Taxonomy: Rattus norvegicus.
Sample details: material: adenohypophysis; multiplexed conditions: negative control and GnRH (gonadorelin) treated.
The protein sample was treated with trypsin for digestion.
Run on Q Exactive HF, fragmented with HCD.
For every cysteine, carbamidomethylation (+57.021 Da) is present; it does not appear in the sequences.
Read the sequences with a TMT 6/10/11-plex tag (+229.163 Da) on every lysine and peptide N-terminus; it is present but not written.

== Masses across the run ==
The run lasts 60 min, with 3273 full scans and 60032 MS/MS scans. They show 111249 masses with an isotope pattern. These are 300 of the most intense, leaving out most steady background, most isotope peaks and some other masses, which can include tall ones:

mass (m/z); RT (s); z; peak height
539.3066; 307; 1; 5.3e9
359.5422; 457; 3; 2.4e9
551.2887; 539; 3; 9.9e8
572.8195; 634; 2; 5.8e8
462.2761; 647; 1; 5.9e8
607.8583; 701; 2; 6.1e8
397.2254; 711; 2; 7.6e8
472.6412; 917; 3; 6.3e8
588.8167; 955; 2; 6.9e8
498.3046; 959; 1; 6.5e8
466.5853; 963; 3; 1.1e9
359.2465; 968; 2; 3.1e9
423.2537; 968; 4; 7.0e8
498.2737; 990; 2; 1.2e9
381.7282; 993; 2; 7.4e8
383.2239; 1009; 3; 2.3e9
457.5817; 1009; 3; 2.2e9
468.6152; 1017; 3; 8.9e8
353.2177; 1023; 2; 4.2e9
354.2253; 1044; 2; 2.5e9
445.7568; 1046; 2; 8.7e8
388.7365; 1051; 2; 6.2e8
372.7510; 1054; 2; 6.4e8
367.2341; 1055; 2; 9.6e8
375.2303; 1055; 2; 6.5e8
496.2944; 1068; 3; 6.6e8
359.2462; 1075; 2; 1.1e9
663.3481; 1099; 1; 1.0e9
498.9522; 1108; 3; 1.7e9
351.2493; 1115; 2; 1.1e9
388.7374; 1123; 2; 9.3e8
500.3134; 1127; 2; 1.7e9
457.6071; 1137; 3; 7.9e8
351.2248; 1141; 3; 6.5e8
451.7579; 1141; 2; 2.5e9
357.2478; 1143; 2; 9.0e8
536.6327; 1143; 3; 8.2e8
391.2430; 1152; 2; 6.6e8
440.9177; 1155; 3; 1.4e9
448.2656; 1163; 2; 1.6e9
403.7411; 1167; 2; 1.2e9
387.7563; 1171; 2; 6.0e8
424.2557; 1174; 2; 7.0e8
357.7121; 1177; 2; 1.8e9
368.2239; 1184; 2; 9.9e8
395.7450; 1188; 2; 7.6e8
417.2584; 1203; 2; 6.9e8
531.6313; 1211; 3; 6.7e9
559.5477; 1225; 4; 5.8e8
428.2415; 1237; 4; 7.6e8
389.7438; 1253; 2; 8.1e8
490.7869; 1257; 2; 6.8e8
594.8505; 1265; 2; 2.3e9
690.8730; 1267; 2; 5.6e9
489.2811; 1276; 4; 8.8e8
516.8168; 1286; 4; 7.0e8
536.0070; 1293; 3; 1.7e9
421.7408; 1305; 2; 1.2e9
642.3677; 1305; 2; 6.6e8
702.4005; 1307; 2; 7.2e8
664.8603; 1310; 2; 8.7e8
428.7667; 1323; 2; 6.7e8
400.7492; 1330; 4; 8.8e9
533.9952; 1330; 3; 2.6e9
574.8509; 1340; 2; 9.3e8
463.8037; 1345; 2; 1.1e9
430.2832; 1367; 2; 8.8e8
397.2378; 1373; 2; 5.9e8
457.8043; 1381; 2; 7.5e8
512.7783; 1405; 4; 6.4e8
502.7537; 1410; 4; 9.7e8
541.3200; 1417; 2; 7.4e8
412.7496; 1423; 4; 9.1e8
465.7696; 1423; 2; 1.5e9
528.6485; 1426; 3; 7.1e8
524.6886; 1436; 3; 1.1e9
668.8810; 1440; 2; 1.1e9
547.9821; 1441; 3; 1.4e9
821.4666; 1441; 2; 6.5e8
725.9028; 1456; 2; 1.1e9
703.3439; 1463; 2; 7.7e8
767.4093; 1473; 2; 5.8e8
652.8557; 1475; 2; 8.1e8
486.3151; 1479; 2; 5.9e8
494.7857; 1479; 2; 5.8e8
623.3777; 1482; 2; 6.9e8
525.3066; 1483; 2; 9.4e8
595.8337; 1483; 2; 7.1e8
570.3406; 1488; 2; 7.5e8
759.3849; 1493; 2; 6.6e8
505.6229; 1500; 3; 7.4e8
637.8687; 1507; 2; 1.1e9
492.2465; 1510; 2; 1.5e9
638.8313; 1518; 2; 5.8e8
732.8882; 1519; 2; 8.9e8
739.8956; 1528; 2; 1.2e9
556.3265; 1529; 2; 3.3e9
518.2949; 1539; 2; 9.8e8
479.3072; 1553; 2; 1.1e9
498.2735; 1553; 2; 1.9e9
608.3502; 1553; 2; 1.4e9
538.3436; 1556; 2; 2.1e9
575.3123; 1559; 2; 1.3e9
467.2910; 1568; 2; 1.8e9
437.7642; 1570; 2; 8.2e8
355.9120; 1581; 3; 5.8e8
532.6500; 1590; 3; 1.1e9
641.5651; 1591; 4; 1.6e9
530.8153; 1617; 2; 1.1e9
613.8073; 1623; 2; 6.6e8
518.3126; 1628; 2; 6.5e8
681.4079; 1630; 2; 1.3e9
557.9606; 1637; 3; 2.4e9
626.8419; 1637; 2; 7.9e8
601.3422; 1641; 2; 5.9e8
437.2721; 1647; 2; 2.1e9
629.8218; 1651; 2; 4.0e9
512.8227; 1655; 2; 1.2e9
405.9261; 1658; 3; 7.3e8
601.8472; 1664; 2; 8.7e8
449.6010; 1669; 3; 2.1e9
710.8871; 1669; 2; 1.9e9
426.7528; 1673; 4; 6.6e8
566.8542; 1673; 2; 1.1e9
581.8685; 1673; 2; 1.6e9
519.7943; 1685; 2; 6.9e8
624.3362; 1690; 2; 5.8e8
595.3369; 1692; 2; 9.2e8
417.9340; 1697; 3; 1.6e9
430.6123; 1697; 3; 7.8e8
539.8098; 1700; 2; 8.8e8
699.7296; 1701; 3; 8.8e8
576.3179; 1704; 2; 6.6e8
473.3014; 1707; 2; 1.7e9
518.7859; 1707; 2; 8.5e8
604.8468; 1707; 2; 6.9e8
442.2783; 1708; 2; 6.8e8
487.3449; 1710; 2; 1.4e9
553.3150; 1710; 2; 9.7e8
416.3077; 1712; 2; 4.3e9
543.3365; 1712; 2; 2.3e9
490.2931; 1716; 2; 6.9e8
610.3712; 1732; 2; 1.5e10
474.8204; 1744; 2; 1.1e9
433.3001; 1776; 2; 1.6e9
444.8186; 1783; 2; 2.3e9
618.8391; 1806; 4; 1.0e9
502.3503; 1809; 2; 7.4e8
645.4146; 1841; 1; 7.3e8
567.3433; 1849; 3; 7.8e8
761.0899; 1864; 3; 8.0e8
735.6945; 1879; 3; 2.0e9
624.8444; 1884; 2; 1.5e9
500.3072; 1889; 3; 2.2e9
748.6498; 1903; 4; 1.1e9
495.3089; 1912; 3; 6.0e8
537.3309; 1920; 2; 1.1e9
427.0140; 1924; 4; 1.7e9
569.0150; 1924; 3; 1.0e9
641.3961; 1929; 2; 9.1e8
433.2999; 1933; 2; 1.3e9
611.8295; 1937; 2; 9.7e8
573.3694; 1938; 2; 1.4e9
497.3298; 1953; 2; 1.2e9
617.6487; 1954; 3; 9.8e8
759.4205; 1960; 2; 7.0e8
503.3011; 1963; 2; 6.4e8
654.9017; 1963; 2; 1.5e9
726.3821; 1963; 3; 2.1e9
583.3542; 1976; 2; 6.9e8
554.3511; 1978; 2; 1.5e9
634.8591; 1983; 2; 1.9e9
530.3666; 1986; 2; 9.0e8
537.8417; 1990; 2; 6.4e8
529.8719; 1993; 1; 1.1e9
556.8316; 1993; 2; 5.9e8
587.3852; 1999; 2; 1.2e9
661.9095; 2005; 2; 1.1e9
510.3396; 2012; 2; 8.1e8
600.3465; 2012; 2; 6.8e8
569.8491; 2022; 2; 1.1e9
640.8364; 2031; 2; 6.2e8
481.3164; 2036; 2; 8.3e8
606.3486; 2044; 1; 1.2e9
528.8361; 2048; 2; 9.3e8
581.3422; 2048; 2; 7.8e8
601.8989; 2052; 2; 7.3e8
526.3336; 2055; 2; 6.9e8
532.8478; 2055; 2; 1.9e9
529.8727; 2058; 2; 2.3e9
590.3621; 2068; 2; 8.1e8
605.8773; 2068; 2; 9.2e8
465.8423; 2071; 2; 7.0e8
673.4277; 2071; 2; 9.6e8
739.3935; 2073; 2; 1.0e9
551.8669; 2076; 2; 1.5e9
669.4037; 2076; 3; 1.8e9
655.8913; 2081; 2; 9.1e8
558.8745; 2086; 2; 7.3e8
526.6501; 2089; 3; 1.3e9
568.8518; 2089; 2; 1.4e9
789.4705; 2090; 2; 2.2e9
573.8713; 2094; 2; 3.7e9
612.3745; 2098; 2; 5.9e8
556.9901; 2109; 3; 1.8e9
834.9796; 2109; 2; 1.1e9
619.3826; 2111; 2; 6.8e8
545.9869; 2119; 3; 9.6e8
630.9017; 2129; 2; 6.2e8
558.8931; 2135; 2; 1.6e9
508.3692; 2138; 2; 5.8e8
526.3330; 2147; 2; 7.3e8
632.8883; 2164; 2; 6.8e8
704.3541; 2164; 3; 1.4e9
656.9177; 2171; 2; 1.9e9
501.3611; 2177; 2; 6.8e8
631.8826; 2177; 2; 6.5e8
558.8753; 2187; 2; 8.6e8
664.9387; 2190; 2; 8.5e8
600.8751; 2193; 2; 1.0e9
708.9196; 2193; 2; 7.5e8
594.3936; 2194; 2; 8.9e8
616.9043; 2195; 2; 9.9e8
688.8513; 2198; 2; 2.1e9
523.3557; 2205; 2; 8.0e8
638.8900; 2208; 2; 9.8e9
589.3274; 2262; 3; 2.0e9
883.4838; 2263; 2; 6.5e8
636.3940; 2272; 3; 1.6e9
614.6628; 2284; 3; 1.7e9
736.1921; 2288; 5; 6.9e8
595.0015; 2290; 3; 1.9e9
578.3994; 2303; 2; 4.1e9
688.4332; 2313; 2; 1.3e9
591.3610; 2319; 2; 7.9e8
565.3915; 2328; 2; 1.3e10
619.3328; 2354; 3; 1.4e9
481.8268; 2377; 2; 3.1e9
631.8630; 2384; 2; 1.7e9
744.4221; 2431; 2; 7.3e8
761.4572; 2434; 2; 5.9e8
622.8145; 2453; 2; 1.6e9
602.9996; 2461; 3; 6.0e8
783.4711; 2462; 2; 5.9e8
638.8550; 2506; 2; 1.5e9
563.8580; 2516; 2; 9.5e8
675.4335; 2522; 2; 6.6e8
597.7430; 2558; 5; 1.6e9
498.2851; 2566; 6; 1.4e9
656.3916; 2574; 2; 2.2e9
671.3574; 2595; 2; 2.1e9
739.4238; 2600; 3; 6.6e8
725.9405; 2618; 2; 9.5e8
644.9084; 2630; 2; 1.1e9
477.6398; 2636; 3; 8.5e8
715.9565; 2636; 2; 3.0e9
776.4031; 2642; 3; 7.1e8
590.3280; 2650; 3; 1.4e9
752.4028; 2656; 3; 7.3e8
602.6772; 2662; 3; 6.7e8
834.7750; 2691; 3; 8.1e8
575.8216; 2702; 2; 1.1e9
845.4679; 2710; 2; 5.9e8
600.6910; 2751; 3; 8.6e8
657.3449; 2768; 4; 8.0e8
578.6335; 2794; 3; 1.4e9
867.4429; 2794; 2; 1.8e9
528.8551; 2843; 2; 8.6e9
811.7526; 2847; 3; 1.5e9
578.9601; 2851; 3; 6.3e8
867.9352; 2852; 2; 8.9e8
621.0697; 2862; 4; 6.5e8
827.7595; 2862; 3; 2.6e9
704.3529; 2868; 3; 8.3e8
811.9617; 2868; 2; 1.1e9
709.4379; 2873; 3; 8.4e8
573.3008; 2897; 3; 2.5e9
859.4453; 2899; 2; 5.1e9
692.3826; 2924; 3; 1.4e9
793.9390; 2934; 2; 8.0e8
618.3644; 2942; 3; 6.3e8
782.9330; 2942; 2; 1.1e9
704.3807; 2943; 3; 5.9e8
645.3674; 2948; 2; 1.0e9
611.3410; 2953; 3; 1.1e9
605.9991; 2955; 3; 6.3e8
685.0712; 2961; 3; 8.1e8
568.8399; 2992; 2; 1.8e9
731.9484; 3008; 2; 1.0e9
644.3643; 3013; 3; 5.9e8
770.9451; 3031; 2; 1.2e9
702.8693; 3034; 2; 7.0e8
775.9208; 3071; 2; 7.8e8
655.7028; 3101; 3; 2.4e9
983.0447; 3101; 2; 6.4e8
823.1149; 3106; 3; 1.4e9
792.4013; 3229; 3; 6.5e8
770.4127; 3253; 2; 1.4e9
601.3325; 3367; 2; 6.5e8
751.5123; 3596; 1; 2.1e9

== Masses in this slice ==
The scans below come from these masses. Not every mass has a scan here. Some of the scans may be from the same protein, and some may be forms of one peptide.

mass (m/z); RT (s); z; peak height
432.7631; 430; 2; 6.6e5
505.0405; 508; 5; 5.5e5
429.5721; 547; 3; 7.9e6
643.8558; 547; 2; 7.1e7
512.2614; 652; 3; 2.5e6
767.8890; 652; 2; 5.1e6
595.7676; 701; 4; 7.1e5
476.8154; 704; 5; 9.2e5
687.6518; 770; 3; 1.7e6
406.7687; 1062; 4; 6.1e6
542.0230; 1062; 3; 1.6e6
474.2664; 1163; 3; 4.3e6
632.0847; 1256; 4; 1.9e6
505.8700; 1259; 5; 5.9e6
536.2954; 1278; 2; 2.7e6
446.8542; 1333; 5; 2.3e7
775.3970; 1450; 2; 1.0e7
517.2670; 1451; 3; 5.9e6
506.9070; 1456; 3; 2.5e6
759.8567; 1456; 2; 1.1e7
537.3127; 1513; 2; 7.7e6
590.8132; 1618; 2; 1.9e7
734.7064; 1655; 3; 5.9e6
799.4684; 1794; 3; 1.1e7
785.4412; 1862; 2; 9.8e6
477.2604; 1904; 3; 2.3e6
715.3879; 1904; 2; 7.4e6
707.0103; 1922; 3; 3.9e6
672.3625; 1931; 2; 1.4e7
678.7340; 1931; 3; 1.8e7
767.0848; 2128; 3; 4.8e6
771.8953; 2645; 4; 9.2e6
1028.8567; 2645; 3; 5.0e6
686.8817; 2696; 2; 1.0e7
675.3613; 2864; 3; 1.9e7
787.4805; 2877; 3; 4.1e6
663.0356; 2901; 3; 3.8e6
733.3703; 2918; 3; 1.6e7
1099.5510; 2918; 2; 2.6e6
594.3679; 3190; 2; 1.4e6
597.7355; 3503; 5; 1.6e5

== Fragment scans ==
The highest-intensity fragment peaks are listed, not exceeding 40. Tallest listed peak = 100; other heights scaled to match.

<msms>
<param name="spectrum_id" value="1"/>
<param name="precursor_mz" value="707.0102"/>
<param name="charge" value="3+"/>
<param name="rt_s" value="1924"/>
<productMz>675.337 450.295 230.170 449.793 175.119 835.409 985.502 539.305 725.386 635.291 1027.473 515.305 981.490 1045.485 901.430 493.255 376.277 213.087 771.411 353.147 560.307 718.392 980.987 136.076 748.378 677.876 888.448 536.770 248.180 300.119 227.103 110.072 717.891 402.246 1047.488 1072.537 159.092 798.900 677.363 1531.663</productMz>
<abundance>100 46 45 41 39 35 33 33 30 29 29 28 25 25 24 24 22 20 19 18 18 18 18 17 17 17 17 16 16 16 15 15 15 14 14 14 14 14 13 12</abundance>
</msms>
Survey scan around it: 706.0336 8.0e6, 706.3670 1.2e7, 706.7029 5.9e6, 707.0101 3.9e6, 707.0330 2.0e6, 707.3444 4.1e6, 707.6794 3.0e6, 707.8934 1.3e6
Explained peaks: 175.12 y1, 402.25 y3, 539.31 y4, 725.39 y5, 888.45 y6, 985.50 y7, 493.26 y7++, 1072.54 y8, 536.77 y8++, 635.29 b3, 748.38 b4, 835.41 b5, 1047.49 b7, 771.41 b5-CH4SO, 300.12 int SPD, 110.07 imm(H), 136.08 imm(Y), 159.09 imm(W), 230.17 tag ion
Sequence: EM[Oxidation]ELSPDSPYWHQVR, very strong
Protein: Putative phospholipase B-like 2 (Plbd2, Q4QQW8)

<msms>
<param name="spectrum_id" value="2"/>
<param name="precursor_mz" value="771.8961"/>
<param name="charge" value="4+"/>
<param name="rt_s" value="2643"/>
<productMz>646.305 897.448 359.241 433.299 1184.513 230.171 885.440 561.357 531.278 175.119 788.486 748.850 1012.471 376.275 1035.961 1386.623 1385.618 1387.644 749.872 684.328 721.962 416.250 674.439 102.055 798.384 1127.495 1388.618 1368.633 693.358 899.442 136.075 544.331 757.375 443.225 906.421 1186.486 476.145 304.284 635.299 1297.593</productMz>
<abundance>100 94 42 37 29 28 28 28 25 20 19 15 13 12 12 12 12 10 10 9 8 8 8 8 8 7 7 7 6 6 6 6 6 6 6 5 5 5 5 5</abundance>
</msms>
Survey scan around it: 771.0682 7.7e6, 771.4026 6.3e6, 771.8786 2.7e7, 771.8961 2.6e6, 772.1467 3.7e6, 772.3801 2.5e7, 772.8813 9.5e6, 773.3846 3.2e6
Explained peaks: 376.28 y1, 433.30 y2, 561.36 y3, 674.44 y4, 788.49 y5, 757.38 b4, 885.44 b5, 443.23 b5++, 684.33 b10++, 748.85 b11++, 798.38 b12++, 1035.96 b16++, 544.33 y3-NH3, 476.15 int CEGE, 102.06 imm(E), 230.17 tag ion
Sequence: EHNFQPGDNVEVCEGELINLQGK, very strong
Protein: Transcription elongation factor SPT5 (Supt5h, A0A8I5ZR84)
Likely interfering peptide: WDDPYYDIAR/2 at m/z 771.88, with 175.12 y1, 359.24 y3, 531.28 b2, 646.31 b3, 897.45 y7, 906.42 b5, 1012.47 y8, 1127.50 y9, 1184.51 b7, 1297.59 b8, 1368.63 b9

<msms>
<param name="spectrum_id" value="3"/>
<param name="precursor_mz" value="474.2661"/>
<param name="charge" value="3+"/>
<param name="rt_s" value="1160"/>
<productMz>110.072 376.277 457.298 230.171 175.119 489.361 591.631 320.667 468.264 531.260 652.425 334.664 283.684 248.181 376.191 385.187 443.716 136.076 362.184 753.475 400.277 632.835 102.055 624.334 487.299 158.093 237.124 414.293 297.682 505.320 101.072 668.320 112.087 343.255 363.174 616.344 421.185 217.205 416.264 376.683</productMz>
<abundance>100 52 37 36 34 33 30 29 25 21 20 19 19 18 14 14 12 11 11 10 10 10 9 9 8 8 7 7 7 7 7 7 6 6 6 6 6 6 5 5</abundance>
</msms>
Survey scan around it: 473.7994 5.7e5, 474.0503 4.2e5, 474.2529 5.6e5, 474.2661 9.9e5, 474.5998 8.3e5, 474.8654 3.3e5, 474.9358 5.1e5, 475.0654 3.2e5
Explained peaks: 376.28 y1, 489.36 y2, 652.43 y3, 753.48 y4, 531.26 b3, 668.32 b4, 334.66 b4++, 385.19 b5++, 468.26 p-H2O+++, 102.06 imm(E), 110.07 imm(H), 136.08 imm(Y), 230.17 tag ion
Sequence: EDGHTYIK, moderate
Protein: DNA helicase B (Helb, D4AAN8), if the peptide is right

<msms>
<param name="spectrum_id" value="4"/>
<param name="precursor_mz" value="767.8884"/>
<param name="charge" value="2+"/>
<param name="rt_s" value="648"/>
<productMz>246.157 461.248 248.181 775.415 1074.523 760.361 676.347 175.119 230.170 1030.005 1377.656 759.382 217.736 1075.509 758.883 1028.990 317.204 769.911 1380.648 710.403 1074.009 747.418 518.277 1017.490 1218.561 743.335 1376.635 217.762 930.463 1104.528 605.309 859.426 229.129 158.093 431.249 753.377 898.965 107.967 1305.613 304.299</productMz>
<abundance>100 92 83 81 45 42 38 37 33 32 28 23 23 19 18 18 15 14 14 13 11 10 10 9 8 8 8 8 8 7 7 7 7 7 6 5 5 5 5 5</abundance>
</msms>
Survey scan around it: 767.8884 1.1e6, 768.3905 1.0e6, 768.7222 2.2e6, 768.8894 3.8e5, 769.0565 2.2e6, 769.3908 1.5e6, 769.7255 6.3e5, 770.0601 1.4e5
Explained peaks: 175.12 y1, 246.16 y2, 461.25 y4, 760.36 y7, 859.43 y8, 930.46 y9, 1017.49 y10, 1104.53 y11, 1218.56 y12, 317.20 b1, 431.25 b2, 518.28 b3, 605.31 b4, 676.35 b5, 775.42 b6, 1074.52 b9, 158.09 y1-NH3, 229.13 y2-NH3, 743.34 y7-NH3, 747.42 a6, 758.88 p-H2O++, 759.38 p-NH3++, 230.17 tag ion
Sequence: SNSSAVPSDSQAR, very strong
Protein: Single-stranded DNA binding protein 2 (Ssbp2, A0ABK0LTX7)

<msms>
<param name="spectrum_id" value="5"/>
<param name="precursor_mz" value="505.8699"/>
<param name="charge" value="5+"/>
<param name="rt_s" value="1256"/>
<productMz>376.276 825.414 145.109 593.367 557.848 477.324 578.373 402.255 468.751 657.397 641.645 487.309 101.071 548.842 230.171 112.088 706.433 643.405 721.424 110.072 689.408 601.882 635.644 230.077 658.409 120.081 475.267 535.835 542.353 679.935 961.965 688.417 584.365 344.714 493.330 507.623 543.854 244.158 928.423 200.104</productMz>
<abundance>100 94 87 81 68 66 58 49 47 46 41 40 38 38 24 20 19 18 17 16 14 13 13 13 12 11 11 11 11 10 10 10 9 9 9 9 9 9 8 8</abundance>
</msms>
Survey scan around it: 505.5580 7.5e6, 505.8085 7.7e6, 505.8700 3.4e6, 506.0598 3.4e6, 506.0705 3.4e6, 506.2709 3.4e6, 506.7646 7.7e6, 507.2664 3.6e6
Explained peaks: 376.28 y1, 928.42 b6, 961.97 b15++, 641.65 b15+++, 487.31 y2-NH3, 244.16 y2-NH3++, 643.41 y4-NH3, 101.07 imm(Q), 110.07 imm(H), 112.09 imm(R-NH3), 120.08 imm(F), 230.17 tag ion
Sequence: EESTHDHTVERPAFGVQK, weak
Protein: RNA binding motif protein 6 (Rbm6, A0A8I6A326), if the peptide is right

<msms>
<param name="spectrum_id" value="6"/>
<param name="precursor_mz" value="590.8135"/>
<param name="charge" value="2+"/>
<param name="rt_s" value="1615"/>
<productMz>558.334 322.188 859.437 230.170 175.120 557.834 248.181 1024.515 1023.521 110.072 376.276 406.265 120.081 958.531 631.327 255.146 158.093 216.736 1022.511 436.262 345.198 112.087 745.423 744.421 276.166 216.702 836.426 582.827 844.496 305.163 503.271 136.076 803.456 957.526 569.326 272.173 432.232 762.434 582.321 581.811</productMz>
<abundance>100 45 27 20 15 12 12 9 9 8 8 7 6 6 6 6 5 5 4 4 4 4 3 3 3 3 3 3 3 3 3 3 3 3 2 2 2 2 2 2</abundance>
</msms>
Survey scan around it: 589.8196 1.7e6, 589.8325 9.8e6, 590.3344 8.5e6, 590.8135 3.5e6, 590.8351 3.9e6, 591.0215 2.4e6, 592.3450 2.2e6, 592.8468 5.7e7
Explained peaks: 175.12 y1, 322.19 y2, 836.43 y7, 345.20 b1, 432.23 b2, 503.27 b3, 631.33 b4, 859.44 b6, 158.09 y1-NH3, 305.16 y2-NH3, 581.81 p-H2O++, 112.09 imm(R-NH3), 120.08 imm(F), 230.17 tag ion
Sequence: DSAQLDFR, very strong
Protein: RNA binding motif protein 6 (Rbm6, A0A8I6A326)

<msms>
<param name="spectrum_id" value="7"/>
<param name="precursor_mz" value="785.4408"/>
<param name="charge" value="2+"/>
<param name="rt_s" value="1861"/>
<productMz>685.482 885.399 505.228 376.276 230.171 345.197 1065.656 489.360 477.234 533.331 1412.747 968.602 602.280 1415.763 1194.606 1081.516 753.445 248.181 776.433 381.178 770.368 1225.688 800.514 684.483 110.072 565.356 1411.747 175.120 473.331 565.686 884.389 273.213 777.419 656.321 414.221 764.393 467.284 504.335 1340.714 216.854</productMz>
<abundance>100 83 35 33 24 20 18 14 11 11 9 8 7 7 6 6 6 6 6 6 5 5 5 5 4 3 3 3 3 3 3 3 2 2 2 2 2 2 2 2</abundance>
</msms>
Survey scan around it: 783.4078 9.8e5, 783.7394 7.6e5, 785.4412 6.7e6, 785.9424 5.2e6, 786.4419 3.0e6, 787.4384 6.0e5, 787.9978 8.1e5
Explained peaks: 376.28 y1, 489.36 y2, 685.48 y4, 800.51 y5, 968.60 y7, 1065.66 y8, 533.33 y8++, 1225.69 y9, 345.20 b1, 505.23 b2, 602.28 b3, 770.37 b5, 885.40 b6, 1081.52 b8, 1194.61 b9, 477.23 a2, 776.43 p-H2O++, 381.18 int PPAD, 230.17 tag ion
Sequence: DCPPADPVIK, very strong
Protein: Glutathione S-transferase theta-1 (Gstt1, Q01579)

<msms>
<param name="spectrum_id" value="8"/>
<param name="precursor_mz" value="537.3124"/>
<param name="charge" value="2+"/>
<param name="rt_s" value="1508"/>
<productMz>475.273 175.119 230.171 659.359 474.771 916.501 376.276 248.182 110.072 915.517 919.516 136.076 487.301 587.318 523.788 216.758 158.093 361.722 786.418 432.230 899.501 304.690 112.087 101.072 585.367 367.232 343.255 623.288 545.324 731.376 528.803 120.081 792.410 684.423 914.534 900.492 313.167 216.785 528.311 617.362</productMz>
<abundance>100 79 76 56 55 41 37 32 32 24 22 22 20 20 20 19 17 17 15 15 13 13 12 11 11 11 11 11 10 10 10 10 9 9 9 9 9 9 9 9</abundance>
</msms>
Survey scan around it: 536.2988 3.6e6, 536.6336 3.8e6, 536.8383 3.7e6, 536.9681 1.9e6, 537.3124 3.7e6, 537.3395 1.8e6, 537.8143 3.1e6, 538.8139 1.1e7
Explained peaks: 175.12 y1, 487.30 y4, 731.38 y6, 343.26 b1, 587.32 b3, 786.42 b5, 899.50 b6, 158.09 y1-NH3, 528.31 p-H2O++, 528.80 p-NH3++, 101.07 imm(Q), 112.09 imm(R-NH3), 230.17 tag ion
Sequence: LEDAQLR, strong
Protein: WWC family member 3 (Wwc3, M0R8P6)

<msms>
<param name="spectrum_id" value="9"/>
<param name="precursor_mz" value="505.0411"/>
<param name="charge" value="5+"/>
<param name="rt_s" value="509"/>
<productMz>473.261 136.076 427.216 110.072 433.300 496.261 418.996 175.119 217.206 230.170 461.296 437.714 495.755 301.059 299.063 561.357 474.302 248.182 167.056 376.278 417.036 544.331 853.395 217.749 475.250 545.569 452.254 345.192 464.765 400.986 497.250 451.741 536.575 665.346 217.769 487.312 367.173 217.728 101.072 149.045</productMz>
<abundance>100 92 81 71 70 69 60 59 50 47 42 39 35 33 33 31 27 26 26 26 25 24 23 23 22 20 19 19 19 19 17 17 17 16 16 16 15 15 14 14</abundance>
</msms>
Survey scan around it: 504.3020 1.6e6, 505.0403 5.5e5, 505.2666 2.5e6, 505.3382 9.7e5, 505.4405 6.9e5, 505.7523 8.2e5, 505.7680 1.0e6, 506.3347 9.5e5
Explained peaks: 376.28 y1, 433.30 y2, 561.36 y3, 437.71 b6++, 545.57 b12+++, 544.33 y3-NH3, 101.07 imm(Q), 110.07 imm(H), 136.08 imm(Y), 230.17 tag ion
Sequence: RNDSGDHSDHM[Oxidation]HYYQGK, strong
Protein: RNA binding motif protein 6 (Rbm6, A0A8I6A326)

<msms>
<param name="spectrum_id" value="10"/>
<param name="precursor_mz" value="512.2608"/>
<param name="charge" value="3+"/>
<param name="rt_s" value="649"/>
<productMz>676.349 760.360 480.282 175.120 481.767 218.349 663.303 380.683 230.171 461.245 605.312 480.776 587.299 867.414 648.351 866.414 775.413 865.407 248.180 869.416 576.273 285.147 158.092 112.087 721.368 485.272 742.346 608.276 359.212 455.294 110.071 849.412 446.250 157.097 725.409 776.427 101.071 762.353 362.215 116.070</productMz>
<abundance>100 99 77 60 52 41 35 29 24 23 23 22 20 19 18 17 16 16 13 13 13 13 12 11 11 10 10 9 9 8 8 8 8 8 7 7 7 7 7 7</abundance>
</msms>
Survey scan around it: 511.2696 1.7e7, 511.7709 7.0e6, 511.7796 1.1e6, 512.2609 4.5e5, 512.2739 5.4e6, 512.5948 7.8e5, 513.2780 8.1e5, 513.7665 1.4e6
Same neutral mass as scan 4, in a different charge state and at about the same time. Shared peaks include that scan's b4, b5, b6, y1, y4 and y7.
Explained peaks: 175.12 y1, 461.25 y4, 576.27 y5, 663.30 y6, 760.36 y7, 380.68 y7++, 605.31 b4, 676.35 b5, 775.41 b6, 158.09 y1-NH3, 742.35 y7-H2O, 587.30 b4-H2O, 648.35 a5, 101.07 imm(Q), 112.09 imm(R-NH3), 230.17 tag ion
Sequence: SNSSAVPSDSQAR, very strong
Protein: Single-stranded DNA binding protein 2 (Ssbp2, A0ABK0LTX7)

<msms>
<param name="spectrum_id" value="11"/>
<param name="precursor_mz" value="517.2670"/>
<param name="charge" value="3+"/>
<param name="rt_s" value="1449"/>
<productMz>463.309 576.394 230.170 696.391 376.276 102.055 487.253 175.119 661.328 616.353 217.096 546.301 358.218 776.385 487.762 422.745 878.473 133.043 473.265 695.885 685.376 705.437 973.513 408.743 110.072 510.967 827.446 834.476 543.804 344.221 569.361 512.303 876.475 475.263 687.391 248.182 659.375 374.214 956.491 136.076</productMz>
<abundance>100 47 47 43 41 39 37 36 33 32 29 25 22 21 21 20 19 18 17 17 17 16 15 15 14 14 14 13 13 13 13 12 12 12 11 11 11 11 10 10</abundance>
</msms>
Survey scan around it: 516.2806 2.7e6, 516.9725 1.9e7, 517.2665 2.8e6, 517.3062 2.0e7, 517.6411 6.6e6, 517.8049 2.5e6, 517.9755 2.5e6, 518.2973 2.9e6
Explained peaks: 175.12 y1, 374.21 y3, 475.26 y4, 546.30 y5, 661.33 y6, 616.35 b4, 776.39 b5, 102.06 imm(E), 133.04 imm(C(cam)), 230.17 tag ion
Sequence: TVGECLDATAQR, very strong
Protein: Medium-chain acyl-CoA ligase ACSF2, mitochondrial (Acsf2, Q499N5)
Likely interfering peptide: RTVEEELSK/3 at m/z 516.97, with 376.28 y1, 463.31 y2, 576.39 y3, 705.44 y4, 834.48 y5, 973.51 b6

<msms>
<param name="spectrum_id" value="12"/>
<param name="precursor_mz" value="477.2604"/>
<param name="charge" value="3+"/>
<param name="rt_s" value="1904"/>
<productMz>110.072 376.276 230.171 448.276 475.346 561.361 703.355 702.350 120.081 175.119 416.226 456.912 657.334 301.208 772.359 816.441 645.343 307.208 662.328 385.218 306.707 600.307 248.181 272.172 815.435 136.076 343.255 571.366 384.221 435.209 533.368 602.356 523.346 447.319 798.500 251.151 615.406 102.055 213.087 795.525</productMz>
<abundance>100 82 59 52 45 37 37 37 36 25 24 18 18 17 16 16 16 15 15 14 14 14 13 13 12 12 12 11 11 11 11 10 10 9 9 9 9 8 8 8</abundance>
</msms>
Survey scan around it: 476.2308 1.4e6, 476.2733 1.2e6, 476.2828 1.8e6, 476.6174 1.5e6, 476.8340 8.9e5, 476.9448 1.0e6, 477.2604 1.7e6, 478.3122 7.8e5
Explained peaks: 175.12 y1, 416.23 y4, 600.31 y6, 657.33 y7, 772.36 y8, 435.21 y9++, 301.21 b1, 448.28 b2, 561.36 b3, 533.37 a3, 120.08 imm(F), 230.17 tag ion
Sequence: AFIPN[Deamidated]GPSPGSR, very strong
Protein: Putative phospholipase B-like 2 (Plbd2, Q4QQW8)

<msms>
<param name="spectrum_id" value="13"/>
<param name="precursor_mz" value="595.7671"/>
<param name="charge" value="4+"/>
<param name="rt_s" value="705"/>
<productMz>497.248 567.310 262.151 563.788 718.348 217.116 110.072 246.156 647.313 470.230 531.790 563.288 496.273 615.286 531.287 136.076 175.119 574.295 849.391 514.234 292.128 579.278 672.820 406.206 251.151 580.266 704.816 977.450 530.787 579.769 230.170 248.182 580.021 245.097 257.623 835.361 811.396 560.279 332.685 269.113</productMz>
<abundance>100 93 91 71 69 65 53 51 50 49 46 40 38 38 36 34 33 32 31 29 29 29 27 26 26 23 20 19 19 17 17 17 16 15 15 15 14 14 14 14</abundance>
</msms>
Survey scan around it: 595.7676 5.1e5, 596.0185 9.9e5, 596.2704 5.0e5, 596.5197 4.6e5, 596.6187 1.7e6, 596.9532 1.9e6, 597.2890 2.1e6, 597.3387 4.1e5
Explained peaks: 175.12 y1, 262.15 y2, 514.23 y4, 257.62 y4++, 615.29 y5, 835.36 y7, 704.82 b9++, 579.77 p-CH4SO++++, 110.07 imm(H), 136.08 imm(Y), 230.17 tag ion, 580.02 p-CH4SO++++ 13C
Sequence: TLM[Oxidation]ECCRPDHGYTHDSR, strong
Protein: E3 ubiquitin-protein ligase TRIP12 (Trip12, F1LP64)
Likely interfering peptide: HEAPMQM[Oxidation]ASAQDAR/3 at m/z 596.62, with 246.16 y2, 496.27 b2, 560.28 y5, 567.31 b3, 647.31 y6, 718.35 y7

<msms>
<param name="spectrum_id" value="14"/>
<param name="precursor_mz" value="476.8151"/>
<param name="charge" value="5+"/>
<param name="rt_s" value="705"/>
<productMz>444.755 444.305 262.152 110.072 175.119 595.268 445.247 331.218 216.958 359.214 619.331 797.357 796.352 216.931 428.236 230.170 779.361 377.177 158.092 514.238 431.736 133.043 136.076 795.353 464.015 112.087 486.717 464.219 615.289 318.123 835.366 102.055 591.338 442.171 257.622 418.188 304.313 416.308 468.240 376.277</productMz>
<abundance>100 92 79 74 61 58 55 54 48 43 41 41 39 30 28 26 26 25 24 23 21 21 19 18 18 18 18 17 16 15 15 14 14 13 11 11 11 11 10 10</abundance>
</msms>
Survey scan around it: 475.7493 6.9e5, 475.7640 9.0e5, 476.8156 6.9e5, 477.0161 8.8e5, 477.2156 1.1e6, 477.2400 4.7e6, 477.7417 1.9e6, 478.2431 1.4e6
The same neutral mass as scan 13, at another charge and at about the same time. The peaks in common include that scan's y1, y2, y4, y4++, y5 and y7.
Explained peaks: 175.12 y1, 262.15 y2, 377.18 y3, 514.24 y4, 257.62 y4++, 615.29 y5, 835.37 y7, 418.19 y7++, 486.72 y8++, 331.22 b1, 444.31 b2, 591.34 b3, 158.09 y1-NH3, 416.31 a2, 464.02 p-CH4SO^5, 102.06 imm(E), 110.07 imm(H), 112.09 imm(R-NH3), 133.04 imm(C(cam)), 136.08 imm(Y), 230.17 tag ion, 464.22 p-CH4SO^5 13C
Sequence: TLM[Oxidation]ECCRPDHGYTHDSR, very strong
Protein: E3 ubiquitin-protein ligase TRIP12 (Trip12, F1LP64)

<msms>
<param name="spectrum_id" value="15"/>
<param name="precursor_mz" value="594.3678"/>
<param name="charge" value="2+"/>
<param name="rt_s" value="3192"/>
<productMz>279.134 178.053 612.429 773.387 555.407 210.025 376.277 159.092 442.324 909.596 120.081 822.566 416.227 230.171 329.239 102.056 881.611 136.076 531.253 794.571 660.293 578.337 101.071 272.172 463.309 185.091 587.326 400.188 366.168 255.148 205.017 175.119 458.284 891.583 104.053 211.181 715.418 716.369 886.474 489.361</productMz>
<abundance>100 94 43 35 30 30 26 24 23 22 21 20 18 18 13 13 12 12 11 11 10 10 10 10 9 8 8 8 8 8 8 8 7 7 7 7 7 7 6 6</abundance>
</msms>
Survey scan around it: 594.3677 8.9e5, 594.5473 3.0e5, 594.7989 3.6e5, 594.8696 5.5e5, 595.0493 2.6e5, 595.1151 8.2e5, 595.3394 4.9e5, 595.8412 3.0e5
Explained peaks: 279.13 y2, 366.17 y3, 329.24 b1, 442.32 b2, 555.41 b3, 612.43 b4, 822.57 b6, 909.60 b7, 891.58 b7-H2O, 794.57 a6, 136.08 imm(Y), 230.17 tag ion
Sequence: VLLGPLSPY, very strong
Protein: RNA 3'-terminal phosphate cyclase-like protein (Rcl1, A6I0V4)

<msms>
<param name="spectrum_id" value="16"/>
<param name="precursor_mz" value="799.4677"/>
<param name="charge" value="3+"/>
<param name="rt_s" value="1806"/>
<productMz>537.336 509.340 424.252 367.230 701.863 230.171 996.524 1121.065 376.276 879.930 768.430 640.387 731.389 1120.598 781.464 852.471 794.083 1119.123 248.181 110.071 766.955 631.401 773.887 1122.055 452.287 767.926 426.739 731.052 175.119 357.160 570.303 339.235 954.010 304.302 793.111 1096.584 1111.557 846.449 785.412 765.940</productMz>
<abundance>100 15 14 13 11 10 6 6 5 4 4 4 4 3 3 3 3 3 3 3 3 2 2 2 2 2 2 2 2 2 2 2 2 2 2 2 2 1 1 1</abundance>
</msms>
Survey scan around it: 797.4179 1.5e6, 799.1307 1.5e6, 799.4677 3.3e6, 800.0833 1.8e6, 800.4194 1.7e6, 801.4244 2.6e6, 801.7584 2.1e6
Explained peaks: 376.28 y1, 452.29 b4++, 793.11 p-NH3+++, 230.17 tag ion
Sequence: TNTKPSVGSGSCSALIK via the M+2 peak, weak / EEAGRPQHWQKTLK via the M+1 peak, very weak
Protein: Putative phospholipase B-like 2 (Plbd2, Q4QQW8), if the peptide is right

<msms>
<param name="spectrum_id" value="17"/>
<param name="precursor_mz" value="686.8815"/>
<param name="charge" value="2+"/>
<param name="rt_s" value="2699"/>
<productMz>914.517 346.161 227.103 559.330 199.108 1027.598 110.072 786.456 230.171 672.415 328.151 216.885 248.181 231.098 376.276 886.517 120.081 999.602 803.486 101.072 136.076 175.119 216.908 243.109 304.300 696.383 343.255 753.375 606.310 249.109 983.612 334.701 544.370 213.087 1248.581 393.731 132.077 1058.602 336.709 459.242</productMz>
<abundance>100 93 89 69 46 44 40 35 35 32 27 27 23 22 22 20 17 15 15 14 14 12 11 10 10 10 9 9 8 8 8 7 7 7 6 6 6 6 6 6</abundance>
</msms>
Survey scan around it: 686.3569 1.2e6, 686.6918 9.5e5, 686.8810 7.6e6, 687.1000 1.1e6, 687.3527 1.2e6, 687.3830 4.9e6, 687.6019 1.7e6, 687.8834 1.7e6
Explained peaks: 249.11 y2, 346.16 y3, 459.24 y4, 343.26 b1, 559.33 b3, 672.42 b4, 786.46 b5, 914.52 b6, 1027.60 b7, 231.10 y2-H2O, 328.15 y3-H2O, 886.52 a6, 999.60 a7, 199.11 int PE-CO, 227.10 int PE, 243.11 int NQ, 101.07 imm(Q), 230.17 tag ion
Sequence: LTDINQLPET, very strong
Protein: Rab GTPase-binding effector protein 1 (Rabep1, O35550)

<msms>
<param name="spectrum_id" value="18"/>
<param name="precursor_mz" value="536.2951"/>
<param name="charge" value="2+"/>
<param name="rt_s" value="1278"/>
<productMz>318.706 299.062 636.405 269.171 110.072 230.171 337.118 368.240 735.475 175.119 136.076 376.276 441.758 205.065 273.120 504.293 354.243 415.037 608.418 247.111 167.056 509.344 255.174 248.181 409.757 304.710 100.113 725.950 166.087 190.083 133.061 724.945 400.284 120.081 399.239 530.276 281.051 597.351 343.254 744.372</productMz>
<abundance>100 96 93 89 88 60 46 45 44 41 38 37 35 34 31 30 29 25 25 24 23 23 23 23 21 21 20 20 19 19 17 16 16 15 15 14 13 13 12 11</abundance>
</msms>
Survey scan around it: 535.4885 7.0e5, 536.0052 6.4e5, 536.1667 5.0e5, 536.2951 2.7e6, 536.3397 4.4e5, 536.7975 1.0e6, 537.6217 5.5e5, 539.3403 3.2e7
Explained peaks: 133.06 y1, 190.08 y2, 337.12 y3, 343.25 b1, 636.41 b4, 318.71 b4++, 735.48 b5, 368.24 b5++, 441.76 b6++, 273.12 y3-CH4SO, 509.34 a3, 504.29 p-CH4SO++, 110.07 imm(H), 230.17 tag ion
Sequence: LGHVVM[Oxidation]GN, very strong
Protein: Eukaryotic translation initiation factor 3 subunit E (Eif3e, Q641X8)

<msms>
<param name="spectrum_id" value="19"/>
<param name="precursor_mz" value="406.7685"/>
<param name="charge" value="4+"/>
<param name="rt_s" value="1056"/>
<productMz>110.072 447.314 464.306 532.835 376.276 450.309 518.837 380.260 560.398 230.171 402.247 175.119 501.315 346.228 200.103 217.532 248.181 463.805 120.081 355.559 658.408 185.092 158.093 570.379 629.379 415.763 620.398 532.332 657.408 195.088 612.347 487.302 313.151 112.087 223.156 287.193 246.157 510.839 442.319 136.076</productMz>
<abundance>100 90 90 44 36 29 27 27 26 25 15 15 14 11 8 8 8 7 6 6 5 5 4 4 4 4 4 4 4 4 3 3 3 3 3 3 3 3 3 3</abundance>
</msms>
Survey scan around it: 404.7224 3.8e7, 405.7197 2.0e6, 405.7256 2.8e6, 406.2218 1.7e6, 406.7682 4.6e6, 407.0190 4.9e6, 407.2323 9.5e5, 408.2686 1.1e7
Explained peaks: 376.28 y1, 447.31 y2, 560.40 y3, 380.26 b3++, 464.31 b5++, 532.84 b6++, 355.56 b6+++, 110.07 imm(H), 230.17 tag ion
Sequence: TAKPAHIAK, very strong
Protein: E3 ubiquitin-protein ligase TRIP12 (Trip12, F1LP64)

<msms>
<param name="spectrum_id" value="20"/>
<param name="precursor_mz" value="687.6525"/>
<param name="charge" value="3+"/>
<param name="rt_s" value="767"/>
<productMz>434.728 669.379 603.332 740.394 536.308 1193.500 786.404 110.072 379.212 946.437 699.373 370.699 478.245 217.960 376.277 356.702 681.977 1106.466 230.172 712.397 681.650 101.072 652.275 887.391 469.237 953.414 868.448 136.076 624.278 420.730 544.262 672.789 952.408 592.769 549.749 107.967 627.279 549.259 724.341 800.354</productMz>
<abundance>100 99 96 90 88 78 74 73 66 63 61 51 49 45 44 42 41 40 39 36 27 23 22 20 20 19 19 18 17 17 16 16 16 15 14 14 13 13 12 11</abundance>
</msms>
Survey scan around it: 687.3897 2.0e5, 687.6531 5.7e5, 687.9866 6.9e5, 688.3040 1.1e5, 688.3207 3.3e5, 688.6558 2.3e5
Explained peaks: 376.28 y1, 536.31 y2, 699.37 y3, 786.40 y4, 946.44 y5, 1106.47 y6, 1193.50 y7, 603.33 b5, 740.39 b6, 370.70 b6++, 868.45 b7, 434.73 b7++, 478.25 b8++, 652.28 y8-H2O++, 469.24 b8-H2O++, 549.26 b9-H2O++, 549.75 b9-NH3++, 672.79 b11-H2O++, 712.40 a6, 681.65 p-H2O+++, 681.98 p-NH3+++, 101.07 imm(Q), 110.07 imm(H), 136.08 imm(Y), 230.17 tag ion
Sequence: ASTGGHQSCCSYCK, very strong
Protein: RNA binding motif protein 6 (Rbm6, A0A8I6A326)

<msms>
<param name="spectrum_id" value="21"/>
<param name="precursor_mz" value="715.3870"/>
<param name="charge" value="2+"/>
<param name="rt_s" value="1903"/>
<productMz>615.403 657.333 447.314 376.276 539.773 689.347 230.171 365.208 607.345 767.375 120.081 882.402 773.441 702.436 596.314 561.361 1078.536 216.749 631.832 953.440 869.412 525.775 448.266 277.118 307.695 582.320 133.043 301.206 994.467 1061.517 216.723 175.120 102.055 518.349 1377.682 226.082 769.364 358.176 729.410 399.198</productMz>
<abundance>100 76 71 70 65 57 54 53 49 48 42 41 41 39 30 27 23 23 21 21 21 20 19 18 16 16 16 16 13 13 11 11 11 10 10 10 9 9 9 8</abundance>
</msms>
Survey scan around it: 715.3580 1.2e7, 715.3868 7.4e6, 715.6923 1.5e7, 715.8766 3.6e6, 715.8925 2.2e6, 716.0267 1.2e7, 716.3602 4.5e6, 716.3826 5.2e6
Same neutral mass as scan 12, at another charge and at about the same time. Shared peaks include scan 12's b1, b3, y1 and y7.
Explained peaks: 175.12 y1, 657.33 y7, 869.41 y9, 301.21 b1, 561.36 b3, 773.44 b5, 399.20 y4-NH3, 120.08 imm(F), 230.17 tag ion
Sequence: AFIPN[Deamidated]GPSPGSR, weak
Protein: Putative phospholipase B-like 2 (Plbd2, Q4QQW8), if the peptide is right

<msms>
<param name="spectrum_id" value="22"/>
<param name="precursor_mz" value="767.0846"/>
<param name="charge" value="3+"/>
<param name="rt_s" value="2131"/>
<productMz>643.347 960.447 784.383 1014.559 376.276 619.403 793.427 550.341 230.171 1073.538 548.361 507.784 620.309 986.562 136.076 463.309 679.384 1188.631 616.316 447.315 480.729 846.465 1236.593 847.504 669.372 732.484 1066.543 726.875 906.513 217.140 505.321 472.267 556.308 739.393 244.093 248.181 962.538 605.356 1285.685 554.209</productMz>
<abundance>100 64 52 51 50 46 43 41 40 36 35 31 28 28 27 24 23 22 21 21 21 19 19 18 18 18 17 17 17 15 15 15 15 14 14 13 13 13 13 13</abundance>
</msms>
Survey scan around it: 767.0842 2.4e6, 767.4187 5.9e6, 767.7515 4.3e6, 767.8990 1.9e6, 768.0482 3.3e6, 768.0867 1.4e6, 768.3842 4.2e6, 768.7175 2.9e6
Explained peaks: 376.28 y1, 447.32 y2, 548.36 y3, 619.40 y4, 732.48 y5, 847.50 y6, 962.54 y7, 1188.63 y9, 1285.69 y10, 643.35 y10++, 846.47 b5, 472.27 b6++, 1014.56 b7, 507.78 b7++, 556.31 b8++, 726.88 b11++, 784.38 b12++, 986.56 a7, 554.21 int PPEDD, 230.17 tag ion
Sequence: RSEPFPAPPEDDIATAK, very strong
Protein: Katanin p80 WD40 repeat-containing subunit B1 (Katnb1, A0A0G2JX20)
Likely interfering peptide: SSPDTQDLYCLNESSK/3 at m/z 768.05, with 463.31 y2, 550.34 y3, 616.32 b4, 679.38 y4, 793.43 y5, 906.51 y6, 960.45 b7, 1066.54 y7, 1073.54 b8, 1236.59 b9

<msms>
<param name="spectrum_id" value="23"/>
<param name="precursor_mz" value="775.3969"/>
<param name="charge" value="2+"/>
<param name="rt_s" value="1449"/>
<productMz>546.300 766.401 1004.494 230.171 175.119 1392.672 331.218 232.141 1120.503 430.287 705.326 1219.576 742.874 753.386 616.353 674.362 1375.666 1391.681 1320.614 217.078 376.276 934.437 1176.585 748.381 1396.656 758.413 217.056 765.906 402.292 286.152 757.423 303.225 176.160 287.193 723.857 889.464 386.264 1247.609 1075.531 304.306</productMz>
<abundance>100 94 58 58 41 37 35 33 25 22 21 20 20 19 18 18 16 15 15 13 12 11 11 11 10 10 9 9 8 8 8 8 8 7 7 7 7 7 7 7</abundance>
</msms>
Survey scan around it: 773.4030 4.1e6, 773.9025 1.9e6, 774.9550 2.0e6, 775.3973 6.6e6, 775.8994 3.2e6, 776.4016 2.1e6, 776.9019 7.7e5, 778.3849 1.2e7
Same neutral mass as scan 11, at another charge and at about the same time. Shared peaks include that scan's b4, y1 and y5.
Explained peaks: 175.12 y1, 546.30 y5, 934.44 y8, 1120.50 y10, 1219.58 y11, 331.22 b1, 430.29 b2, 616.35 b4, 889.46 b6, 1004.49 b7, 1075.53 b8, 1176.59 b9, 1247.61 b10, 1375.67 b11, 286.15 y2-NH3, 303.23 a1, 402.29 a2, 766.40 p-H2O++, 230.17 tag ion
Sequence: TVGECLDATAQR, very strong
Protein: Medium-chain acyl-CoA ligase ACSF2, mitochondrial (Acsf2, Q499N5)

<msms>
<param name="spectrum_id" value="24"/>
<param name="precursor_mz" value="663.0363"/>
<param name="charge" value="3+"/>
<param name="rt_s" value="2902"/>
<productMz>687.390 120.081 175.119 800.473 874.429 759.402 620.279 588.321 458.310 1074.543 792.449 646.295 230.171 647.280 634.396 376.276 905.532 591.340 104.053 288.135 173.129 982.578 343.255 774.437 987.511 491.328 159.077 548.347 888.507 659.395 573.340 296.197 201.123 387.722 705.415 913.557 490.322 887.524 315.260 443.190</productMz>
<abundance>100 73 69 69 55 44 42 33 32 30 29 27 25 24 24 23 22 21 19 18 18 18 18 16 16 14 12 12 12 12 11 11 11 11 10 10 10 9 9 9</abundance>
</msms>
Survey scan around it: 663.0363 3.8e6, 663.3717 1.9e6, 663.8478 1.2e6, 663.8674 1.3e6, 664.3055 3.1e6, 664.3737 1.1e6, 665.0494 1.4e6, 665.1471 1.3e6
Explained peaks: 175.12 y1, 458.31 y4, 573.34 y5, 759.40 y7, 874.43 y8, 987.51 y9, 1074.54 y10, 588.32 b4, 687.39 b5, 800.47 b6, 913.56 b7, 982.58 b8-H2O, 659.40 a5, 159.08 int TG, 173.13 int LS-CO, 201.12 int LS, 230.17 tag ion
Sequence: EATGVLLSIDGEDGIIR, very strong
Protein: Transcription elongation factor SPT5 (Supt5h, A0A8I5ZR84)

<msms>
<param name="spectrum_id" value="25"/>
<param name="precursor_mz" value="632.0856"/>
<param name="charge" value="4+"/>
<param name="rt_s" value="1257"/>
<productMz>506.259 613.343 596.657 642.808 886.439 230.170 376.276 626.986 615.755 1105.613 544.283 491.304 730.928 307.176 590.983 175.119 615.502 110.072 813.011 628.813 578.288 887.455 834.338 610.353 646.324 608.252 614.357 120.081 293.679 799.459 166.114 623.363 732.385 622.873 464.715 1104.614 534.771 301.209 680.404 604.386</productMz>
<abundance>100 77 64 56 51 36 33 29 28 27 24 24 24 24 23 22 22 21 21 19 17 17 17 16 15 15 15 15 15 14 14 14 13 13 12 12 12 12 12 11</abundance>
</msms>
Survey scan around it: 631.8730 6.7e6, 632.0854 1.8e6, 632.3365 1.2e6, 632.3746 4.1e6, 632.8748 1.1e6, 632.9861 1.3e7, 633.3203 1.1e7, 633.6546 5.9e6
Explained peaks: 376.28 y1, 680.40 y10++, 730.93 y11++, 799.46 y12++, 464.72 b6++, 110.07 imm(H), 120.08 imm(F), 230.17 tag ion
Sequence: EESTHDHTVERPAFGVQK, weak
Protein: RNA binding motif protein 6 (Rbm6, A0A8I6A326), if the peptide is right

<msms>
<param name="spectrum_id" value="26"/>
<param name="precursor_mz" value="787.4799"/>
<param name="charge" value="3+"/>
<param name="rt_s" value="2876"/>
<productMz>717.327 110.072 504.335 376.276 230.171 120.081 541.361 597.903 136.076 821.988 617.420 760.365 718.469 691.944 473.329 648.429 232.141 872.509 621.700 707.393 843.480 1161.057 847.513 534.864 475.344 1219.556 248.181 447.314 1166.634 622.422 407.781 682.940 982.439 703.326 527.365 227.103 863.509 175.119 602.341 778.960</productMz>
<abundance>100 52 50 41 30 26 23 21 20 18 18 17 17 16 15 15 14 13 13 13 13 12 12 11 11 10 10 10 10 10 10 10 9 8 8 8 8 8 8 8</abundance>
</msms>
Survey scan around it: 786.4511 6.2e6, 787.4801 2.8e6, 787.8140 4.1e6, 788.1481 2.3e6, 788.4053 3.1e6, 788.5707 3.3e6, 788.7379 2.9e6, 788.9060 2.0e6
Explained peaks: 376.28 y1, 447.31 y2, 504.34 y3, 617.42 y4, 718.47 y5, 847.51 y6, 1166.63 y9, 407.78 b3++, 541.36 b6++, 597.90 b7++, 648.43 b8++, 691.94 b9++, 821.99 b11++, 872.51 b12++, 682.94 b9-H2O++, 863.51 b12-H2O++, 230.17 tag ion
Sequence: NKLPGLITSMETIGAK, very strong
Protein: Exocyst complex component 7 (Exoc7, O54922)

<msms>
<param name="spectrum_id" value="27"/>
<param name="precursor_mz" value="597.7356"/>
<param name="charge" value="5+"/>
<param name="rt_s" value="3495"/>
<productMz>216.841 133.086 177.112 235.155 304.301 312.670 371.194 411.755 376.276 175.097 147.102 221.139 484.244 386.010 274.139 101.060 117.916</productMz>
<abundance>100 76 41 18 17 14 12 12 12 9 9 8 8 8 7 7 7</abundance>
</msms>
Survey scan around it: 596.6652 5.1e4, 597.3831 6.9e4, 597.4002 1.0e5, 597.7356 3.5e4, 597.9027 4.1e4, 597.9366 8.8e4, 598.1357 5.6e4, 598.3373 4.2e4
Explained peaks: none made
Sequence: none found

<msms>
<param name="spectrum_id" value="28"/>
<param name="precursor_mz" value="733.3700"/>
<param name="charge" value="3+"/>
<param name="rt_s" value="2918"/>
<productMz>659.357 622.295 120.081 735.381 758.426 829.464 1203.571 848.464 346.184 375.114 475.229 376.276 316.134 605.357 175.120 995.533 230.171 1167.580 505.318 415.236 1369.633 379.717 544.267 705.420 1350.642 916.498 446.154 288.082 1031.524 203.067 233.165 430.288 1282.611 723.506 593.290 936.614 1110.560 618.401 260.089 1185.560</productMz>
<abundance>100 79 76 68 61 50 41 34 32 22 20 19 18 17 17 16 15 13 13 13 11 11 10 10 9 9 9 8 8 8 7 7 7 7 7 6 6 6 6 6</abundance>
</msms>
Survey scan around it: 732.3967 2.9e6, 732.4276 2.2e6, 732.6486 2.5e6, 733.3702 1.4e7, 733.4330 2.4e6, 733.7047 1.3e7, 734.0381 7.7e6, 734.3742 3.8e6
Explained peaks: 175.12 y1, 346.18 y3, 475.23 y4, 622.30 y5, 735.38 y6, 848.46 y7, 995.53 y8, 1110.56 y9, 1167.58 y10, 1282.61 y11, 1369.63 y12, 430.29 b2, 659.36 b5, 758.43 b6, 829.46 b7, 916.50 b8, 1031.52 b9, 1203.57 b11, 1350.64 b12, 1185.56 b11-H2O, 203.07 int SD, 260.09 int SDG, 288.08 int DGD, 375.11 int SDGD, 120.08 imm(F), 230.17 tag ion
Sequence: SLGGDVASDGDFLIFEGNR, very strong
Protein: Transcription elongation factor SPT5 (Supt5h, A0A8I5ZR84)

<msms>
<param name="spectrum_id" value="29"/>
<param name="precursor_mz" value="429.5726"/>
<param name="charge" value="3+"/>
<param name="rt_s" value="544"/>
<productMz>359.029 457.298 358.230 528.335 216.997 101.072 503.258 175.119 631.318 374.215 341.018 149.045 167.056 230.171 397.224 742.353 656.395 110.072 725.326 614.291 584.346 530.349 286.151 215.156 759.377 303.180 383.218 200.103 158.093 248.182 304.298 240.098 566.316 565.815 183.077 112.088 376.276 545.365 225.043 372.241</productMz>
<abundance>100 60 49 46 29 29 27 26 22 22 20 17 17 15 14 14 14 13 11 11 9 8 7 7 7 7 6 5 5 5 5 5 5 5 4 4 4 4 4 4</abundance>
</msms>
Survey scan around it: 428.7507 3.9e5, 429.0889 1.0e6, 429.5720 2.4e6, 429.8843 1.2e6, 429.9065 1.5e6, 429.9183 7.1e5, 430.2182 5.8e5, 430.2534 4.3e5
Explained peaks: 175.12 y1, 303.18 y2, 374.22 y3, 503.26 y4, 631.32 y5, 759.38 y6, 358.23 b1, 457.30 b2, 528.34 b3, 656.40 b4, 158.09 y1-NH3, 286.15 y2-NH3, 614.29 y5-NH3, 742.35 y6-NH3, 200.10 int AQ, 101.07 imm(Q), 112.09 imm(R-NH3), 230.17 tag ion
Sequence: QVAQQEAQR, very strong
Protein: Prohibitin-2 (Phb2, Q5XIH7)

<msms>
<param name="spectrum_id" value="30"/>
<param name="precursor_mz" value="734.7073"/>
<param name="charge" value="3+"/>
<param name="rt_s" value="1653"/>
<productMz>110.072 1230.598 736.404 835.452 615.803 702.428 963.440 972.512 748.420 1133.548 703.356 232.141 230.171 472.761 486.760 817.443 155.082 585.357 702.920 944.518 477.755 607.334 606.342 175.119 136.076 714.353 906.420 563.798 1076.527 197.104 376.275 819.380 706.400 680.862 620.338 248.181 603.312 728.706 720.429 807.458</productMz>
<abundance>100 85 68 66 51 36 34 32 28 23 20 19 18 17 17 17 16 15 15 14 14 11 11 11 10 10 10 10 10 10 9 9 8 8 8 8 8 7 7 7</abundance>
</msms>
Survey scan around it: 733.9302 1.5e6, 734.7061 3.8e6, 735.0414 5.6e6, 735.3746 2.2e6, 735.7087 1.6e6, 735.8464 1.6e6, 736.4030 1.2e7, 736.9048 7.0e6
Explained peaks: 175.12 y1, 232.14 y2, 603.31 y5, 819.38 y7, 906.42 y8, 963.44 y9, 1076.53 y10, 1133.55 y11, 1230.60 y12, 615.80 y12++, 585.36 b5, 748.42 b6, 835.45 b7, 972.51 b8, 486.76 b8++, 563.80 b10++, 620.34 b11++, 817.44 b7-H2O, 477.76 b8-H2O++, 720.43 a6, 807.46 a7, 944.52 a8, 728.71 p-H2O+++, 155.08 int PG, 110.07 imm(H), 136.08 imm(Y), 230.17 tag ion
Sequence: GAGLGYSHPGLGSSEEIEGR, very strong
Protein: RNA binding motif protein 6 (Rbm6, A0A8I6A326)

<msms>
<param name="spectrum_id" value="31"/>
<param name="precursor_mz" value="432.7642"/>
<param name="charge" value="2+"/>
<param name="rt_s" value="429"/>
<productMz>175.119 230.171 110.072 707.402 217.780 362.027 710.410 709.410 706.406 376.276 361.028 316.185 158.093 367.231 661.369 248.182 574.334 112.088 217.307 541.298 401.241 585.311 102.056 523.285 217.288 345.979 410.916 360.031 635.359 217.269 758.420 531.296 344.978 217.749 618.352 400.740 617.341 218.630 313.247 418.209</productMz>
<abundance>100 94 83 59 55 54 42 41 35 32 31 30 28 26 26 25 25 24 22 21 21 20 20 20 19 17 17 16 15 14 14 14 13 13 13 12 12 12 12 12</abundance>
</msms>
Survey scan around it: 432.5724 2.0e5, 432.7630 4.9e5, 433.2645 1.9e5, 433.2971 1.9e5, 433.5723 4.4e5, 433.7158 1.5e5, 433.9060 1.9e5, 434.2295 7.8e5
Explained peaks: none made
Sequence: no peptide assigned

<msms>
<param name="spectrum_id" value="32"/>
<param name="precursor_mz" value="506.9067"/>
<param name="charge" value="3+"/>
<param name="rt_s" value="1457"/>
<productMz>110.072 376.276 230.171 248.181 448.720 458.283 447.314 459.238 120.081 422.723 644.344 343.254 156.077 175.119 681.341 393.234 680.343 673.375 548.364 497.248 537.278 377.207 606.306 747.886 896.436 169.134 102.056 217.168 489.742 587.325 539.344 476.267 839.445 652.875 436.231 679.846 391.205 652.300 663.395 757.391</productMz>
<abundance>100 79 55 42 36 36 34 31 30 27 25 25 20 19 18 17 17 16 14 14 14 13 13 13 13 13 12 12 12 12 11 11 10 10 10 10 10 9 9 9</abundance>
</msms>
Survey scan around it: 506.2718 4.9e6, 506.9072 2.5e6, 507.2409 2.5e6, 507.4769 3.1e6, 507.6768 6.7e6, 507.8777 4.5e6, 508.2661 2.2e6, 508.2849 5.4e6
Explained peaks: 175.12 y1, 537.28 y4, 652.30 y5, 459.24 b3, 606.31 b4, 120.08 imm(F), 230.17 tag ion
Sequence: GGDFSSSDFQSR, strong
Protein: RNA binding motif protein 6 (Rbm6, A0A8I6A326)

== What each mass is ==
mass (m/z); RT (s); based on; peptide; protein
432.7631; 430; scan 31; no label; -
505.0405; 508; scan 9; RNDSGDHSDHM[Oxidation]HYYQGK; Rbm6
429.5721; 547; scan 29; QVAQQEAQR; Phb2
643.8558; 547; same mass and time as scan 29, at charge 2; QVAQQEAQR; Phb2
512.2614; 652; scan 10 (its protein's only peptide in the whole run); SNSSAVPSDSQAR; Ssbp2 (rests on one peptide)
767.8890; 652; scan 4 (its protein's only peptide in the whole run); SNSSAVPSDSQAR; Ssbp2 (rests on one peptide)
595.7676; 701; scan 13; TLM[Oxidation]ECCRPDHGYTHDSR; Trip12
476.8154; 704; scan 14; TLM[Oxidation]ECCRPDHGYTHDSR; Trip12
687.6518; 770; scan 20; ASTGGHQSCCSYCK; Rbm6
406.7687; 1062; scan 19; TAKPAHIAK; Trip12
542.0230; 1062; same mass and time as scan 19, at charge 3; TAKPAHIAK; Trip12
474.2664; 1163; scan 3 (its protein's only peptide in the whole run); EDGHTYIK (uncertain); Helb, if the peptide is right (rests on one peptide)
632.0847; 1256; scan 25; EESTHDHTVERPAFGVQK (uncertain); Rbm6, if the peptide is right
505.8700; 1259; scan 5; EESTHDHTVERPAFGVQK (uncertain); Rbm6, if the peptide is right
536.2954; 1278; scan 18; LGHVVM[Oxidation]GN; Eif3e
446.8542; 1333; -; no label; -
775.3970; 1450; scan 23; TVGECLDATAQR; Acsf2
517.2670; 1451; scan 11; TVGECLDATAQR; Acsf2
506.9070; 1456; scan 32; GGDFSSSDFQSR; Rbm6
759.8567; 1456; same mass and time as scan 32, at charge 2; GGDFSSSDFQSR; Rbm6
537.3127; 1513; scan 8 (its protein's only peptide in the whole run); LEDAQLR; Wwc3 (rests on one peptide)
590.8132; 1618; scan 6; DSAQLDFR; Rbm6
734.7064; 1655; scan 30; GAGLGYSHPGLGSSEEIEGR; Rbm6
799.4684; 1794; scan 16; TNTKPSVGSGSCSALIK via the M+2 peak (uncertain); Plbd2, if the peptide is right
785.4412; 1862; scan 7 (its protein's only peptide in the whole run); DCPPADPVIK; Gstt1 (rests on one peptide)
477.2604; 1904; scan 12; AFIPN[Deamidated]GPSPGSR; Plbd2
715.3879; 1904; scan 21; AFIPN[Deamidated]GPSPGSR (uncertain); Plbd2, if the peptide is right
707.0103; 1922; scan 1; EM[Oxidation]ELSPDSPYWHQVR; Plbd2
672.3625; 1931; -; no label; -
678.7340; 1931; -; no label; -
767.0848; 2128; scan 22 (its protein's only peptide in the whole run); RSEPFPAPPEDDIATAK; Katnb1 (rests on one peptide)
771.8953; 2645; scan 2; EHNFQPGDNVEVCEGELINLQGK; Supt5h
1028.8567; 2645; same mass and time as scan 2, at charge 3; EHNFQPGDNVEVCEGELINLQGK; Supt5h
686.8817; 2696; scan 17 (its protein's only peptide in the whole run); LTDINQLPET; Rabep1 (rests on one peptide)
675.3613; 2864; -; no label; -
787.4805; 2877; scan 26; NKLPGLITSMETIGAK; Exoc7
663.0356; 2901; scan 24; EATGVLLSIDGEDGIIR; Supt5h
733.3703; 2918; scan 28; SLGGDVASDGDFLIFEGNR; Supt5h
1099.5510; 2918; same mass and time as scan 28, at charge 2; SLGGDVASDGDFLIFEGNR; Supt5h
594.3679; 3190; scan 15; VLLGPLSPY; Rcl1
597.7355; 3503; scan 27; no label; -

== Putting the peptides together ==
- Scans 1 and 12: 2 peptides of Putative phospholipase B-like 2 (Plbd2, Q4QQW8). These scans cover residues 165-179 and 381-392 of its 585 residues. Scans 16 and 21 may belong here too.
- Scans 2, 24 and 28: 3 peptides of Transcription elongation factor SPT5 (Supt5h, A0A8I5ZR84). These scans cover residues 346-364, 416-438 and 1125-1141 of its 1163 residues.
- Scans 6, 9, 20, 30 and 32: 5 peptides of RNA binding motif protein 6 (Rbm6, A0A8I6A326). These scans cover residues 98-117, 548-561, 741-757 and 1065-1084 of its 1120 residues. Scans 5 and 25 may belong here too.
- Scans 13, 14 and 19: 2 peptides of E3 ubiquitin-protein ligase TRIP12 (Trip12, F1LP64). These scans cover residues 1717-1725 and 1911-1927 of its 2025 residues.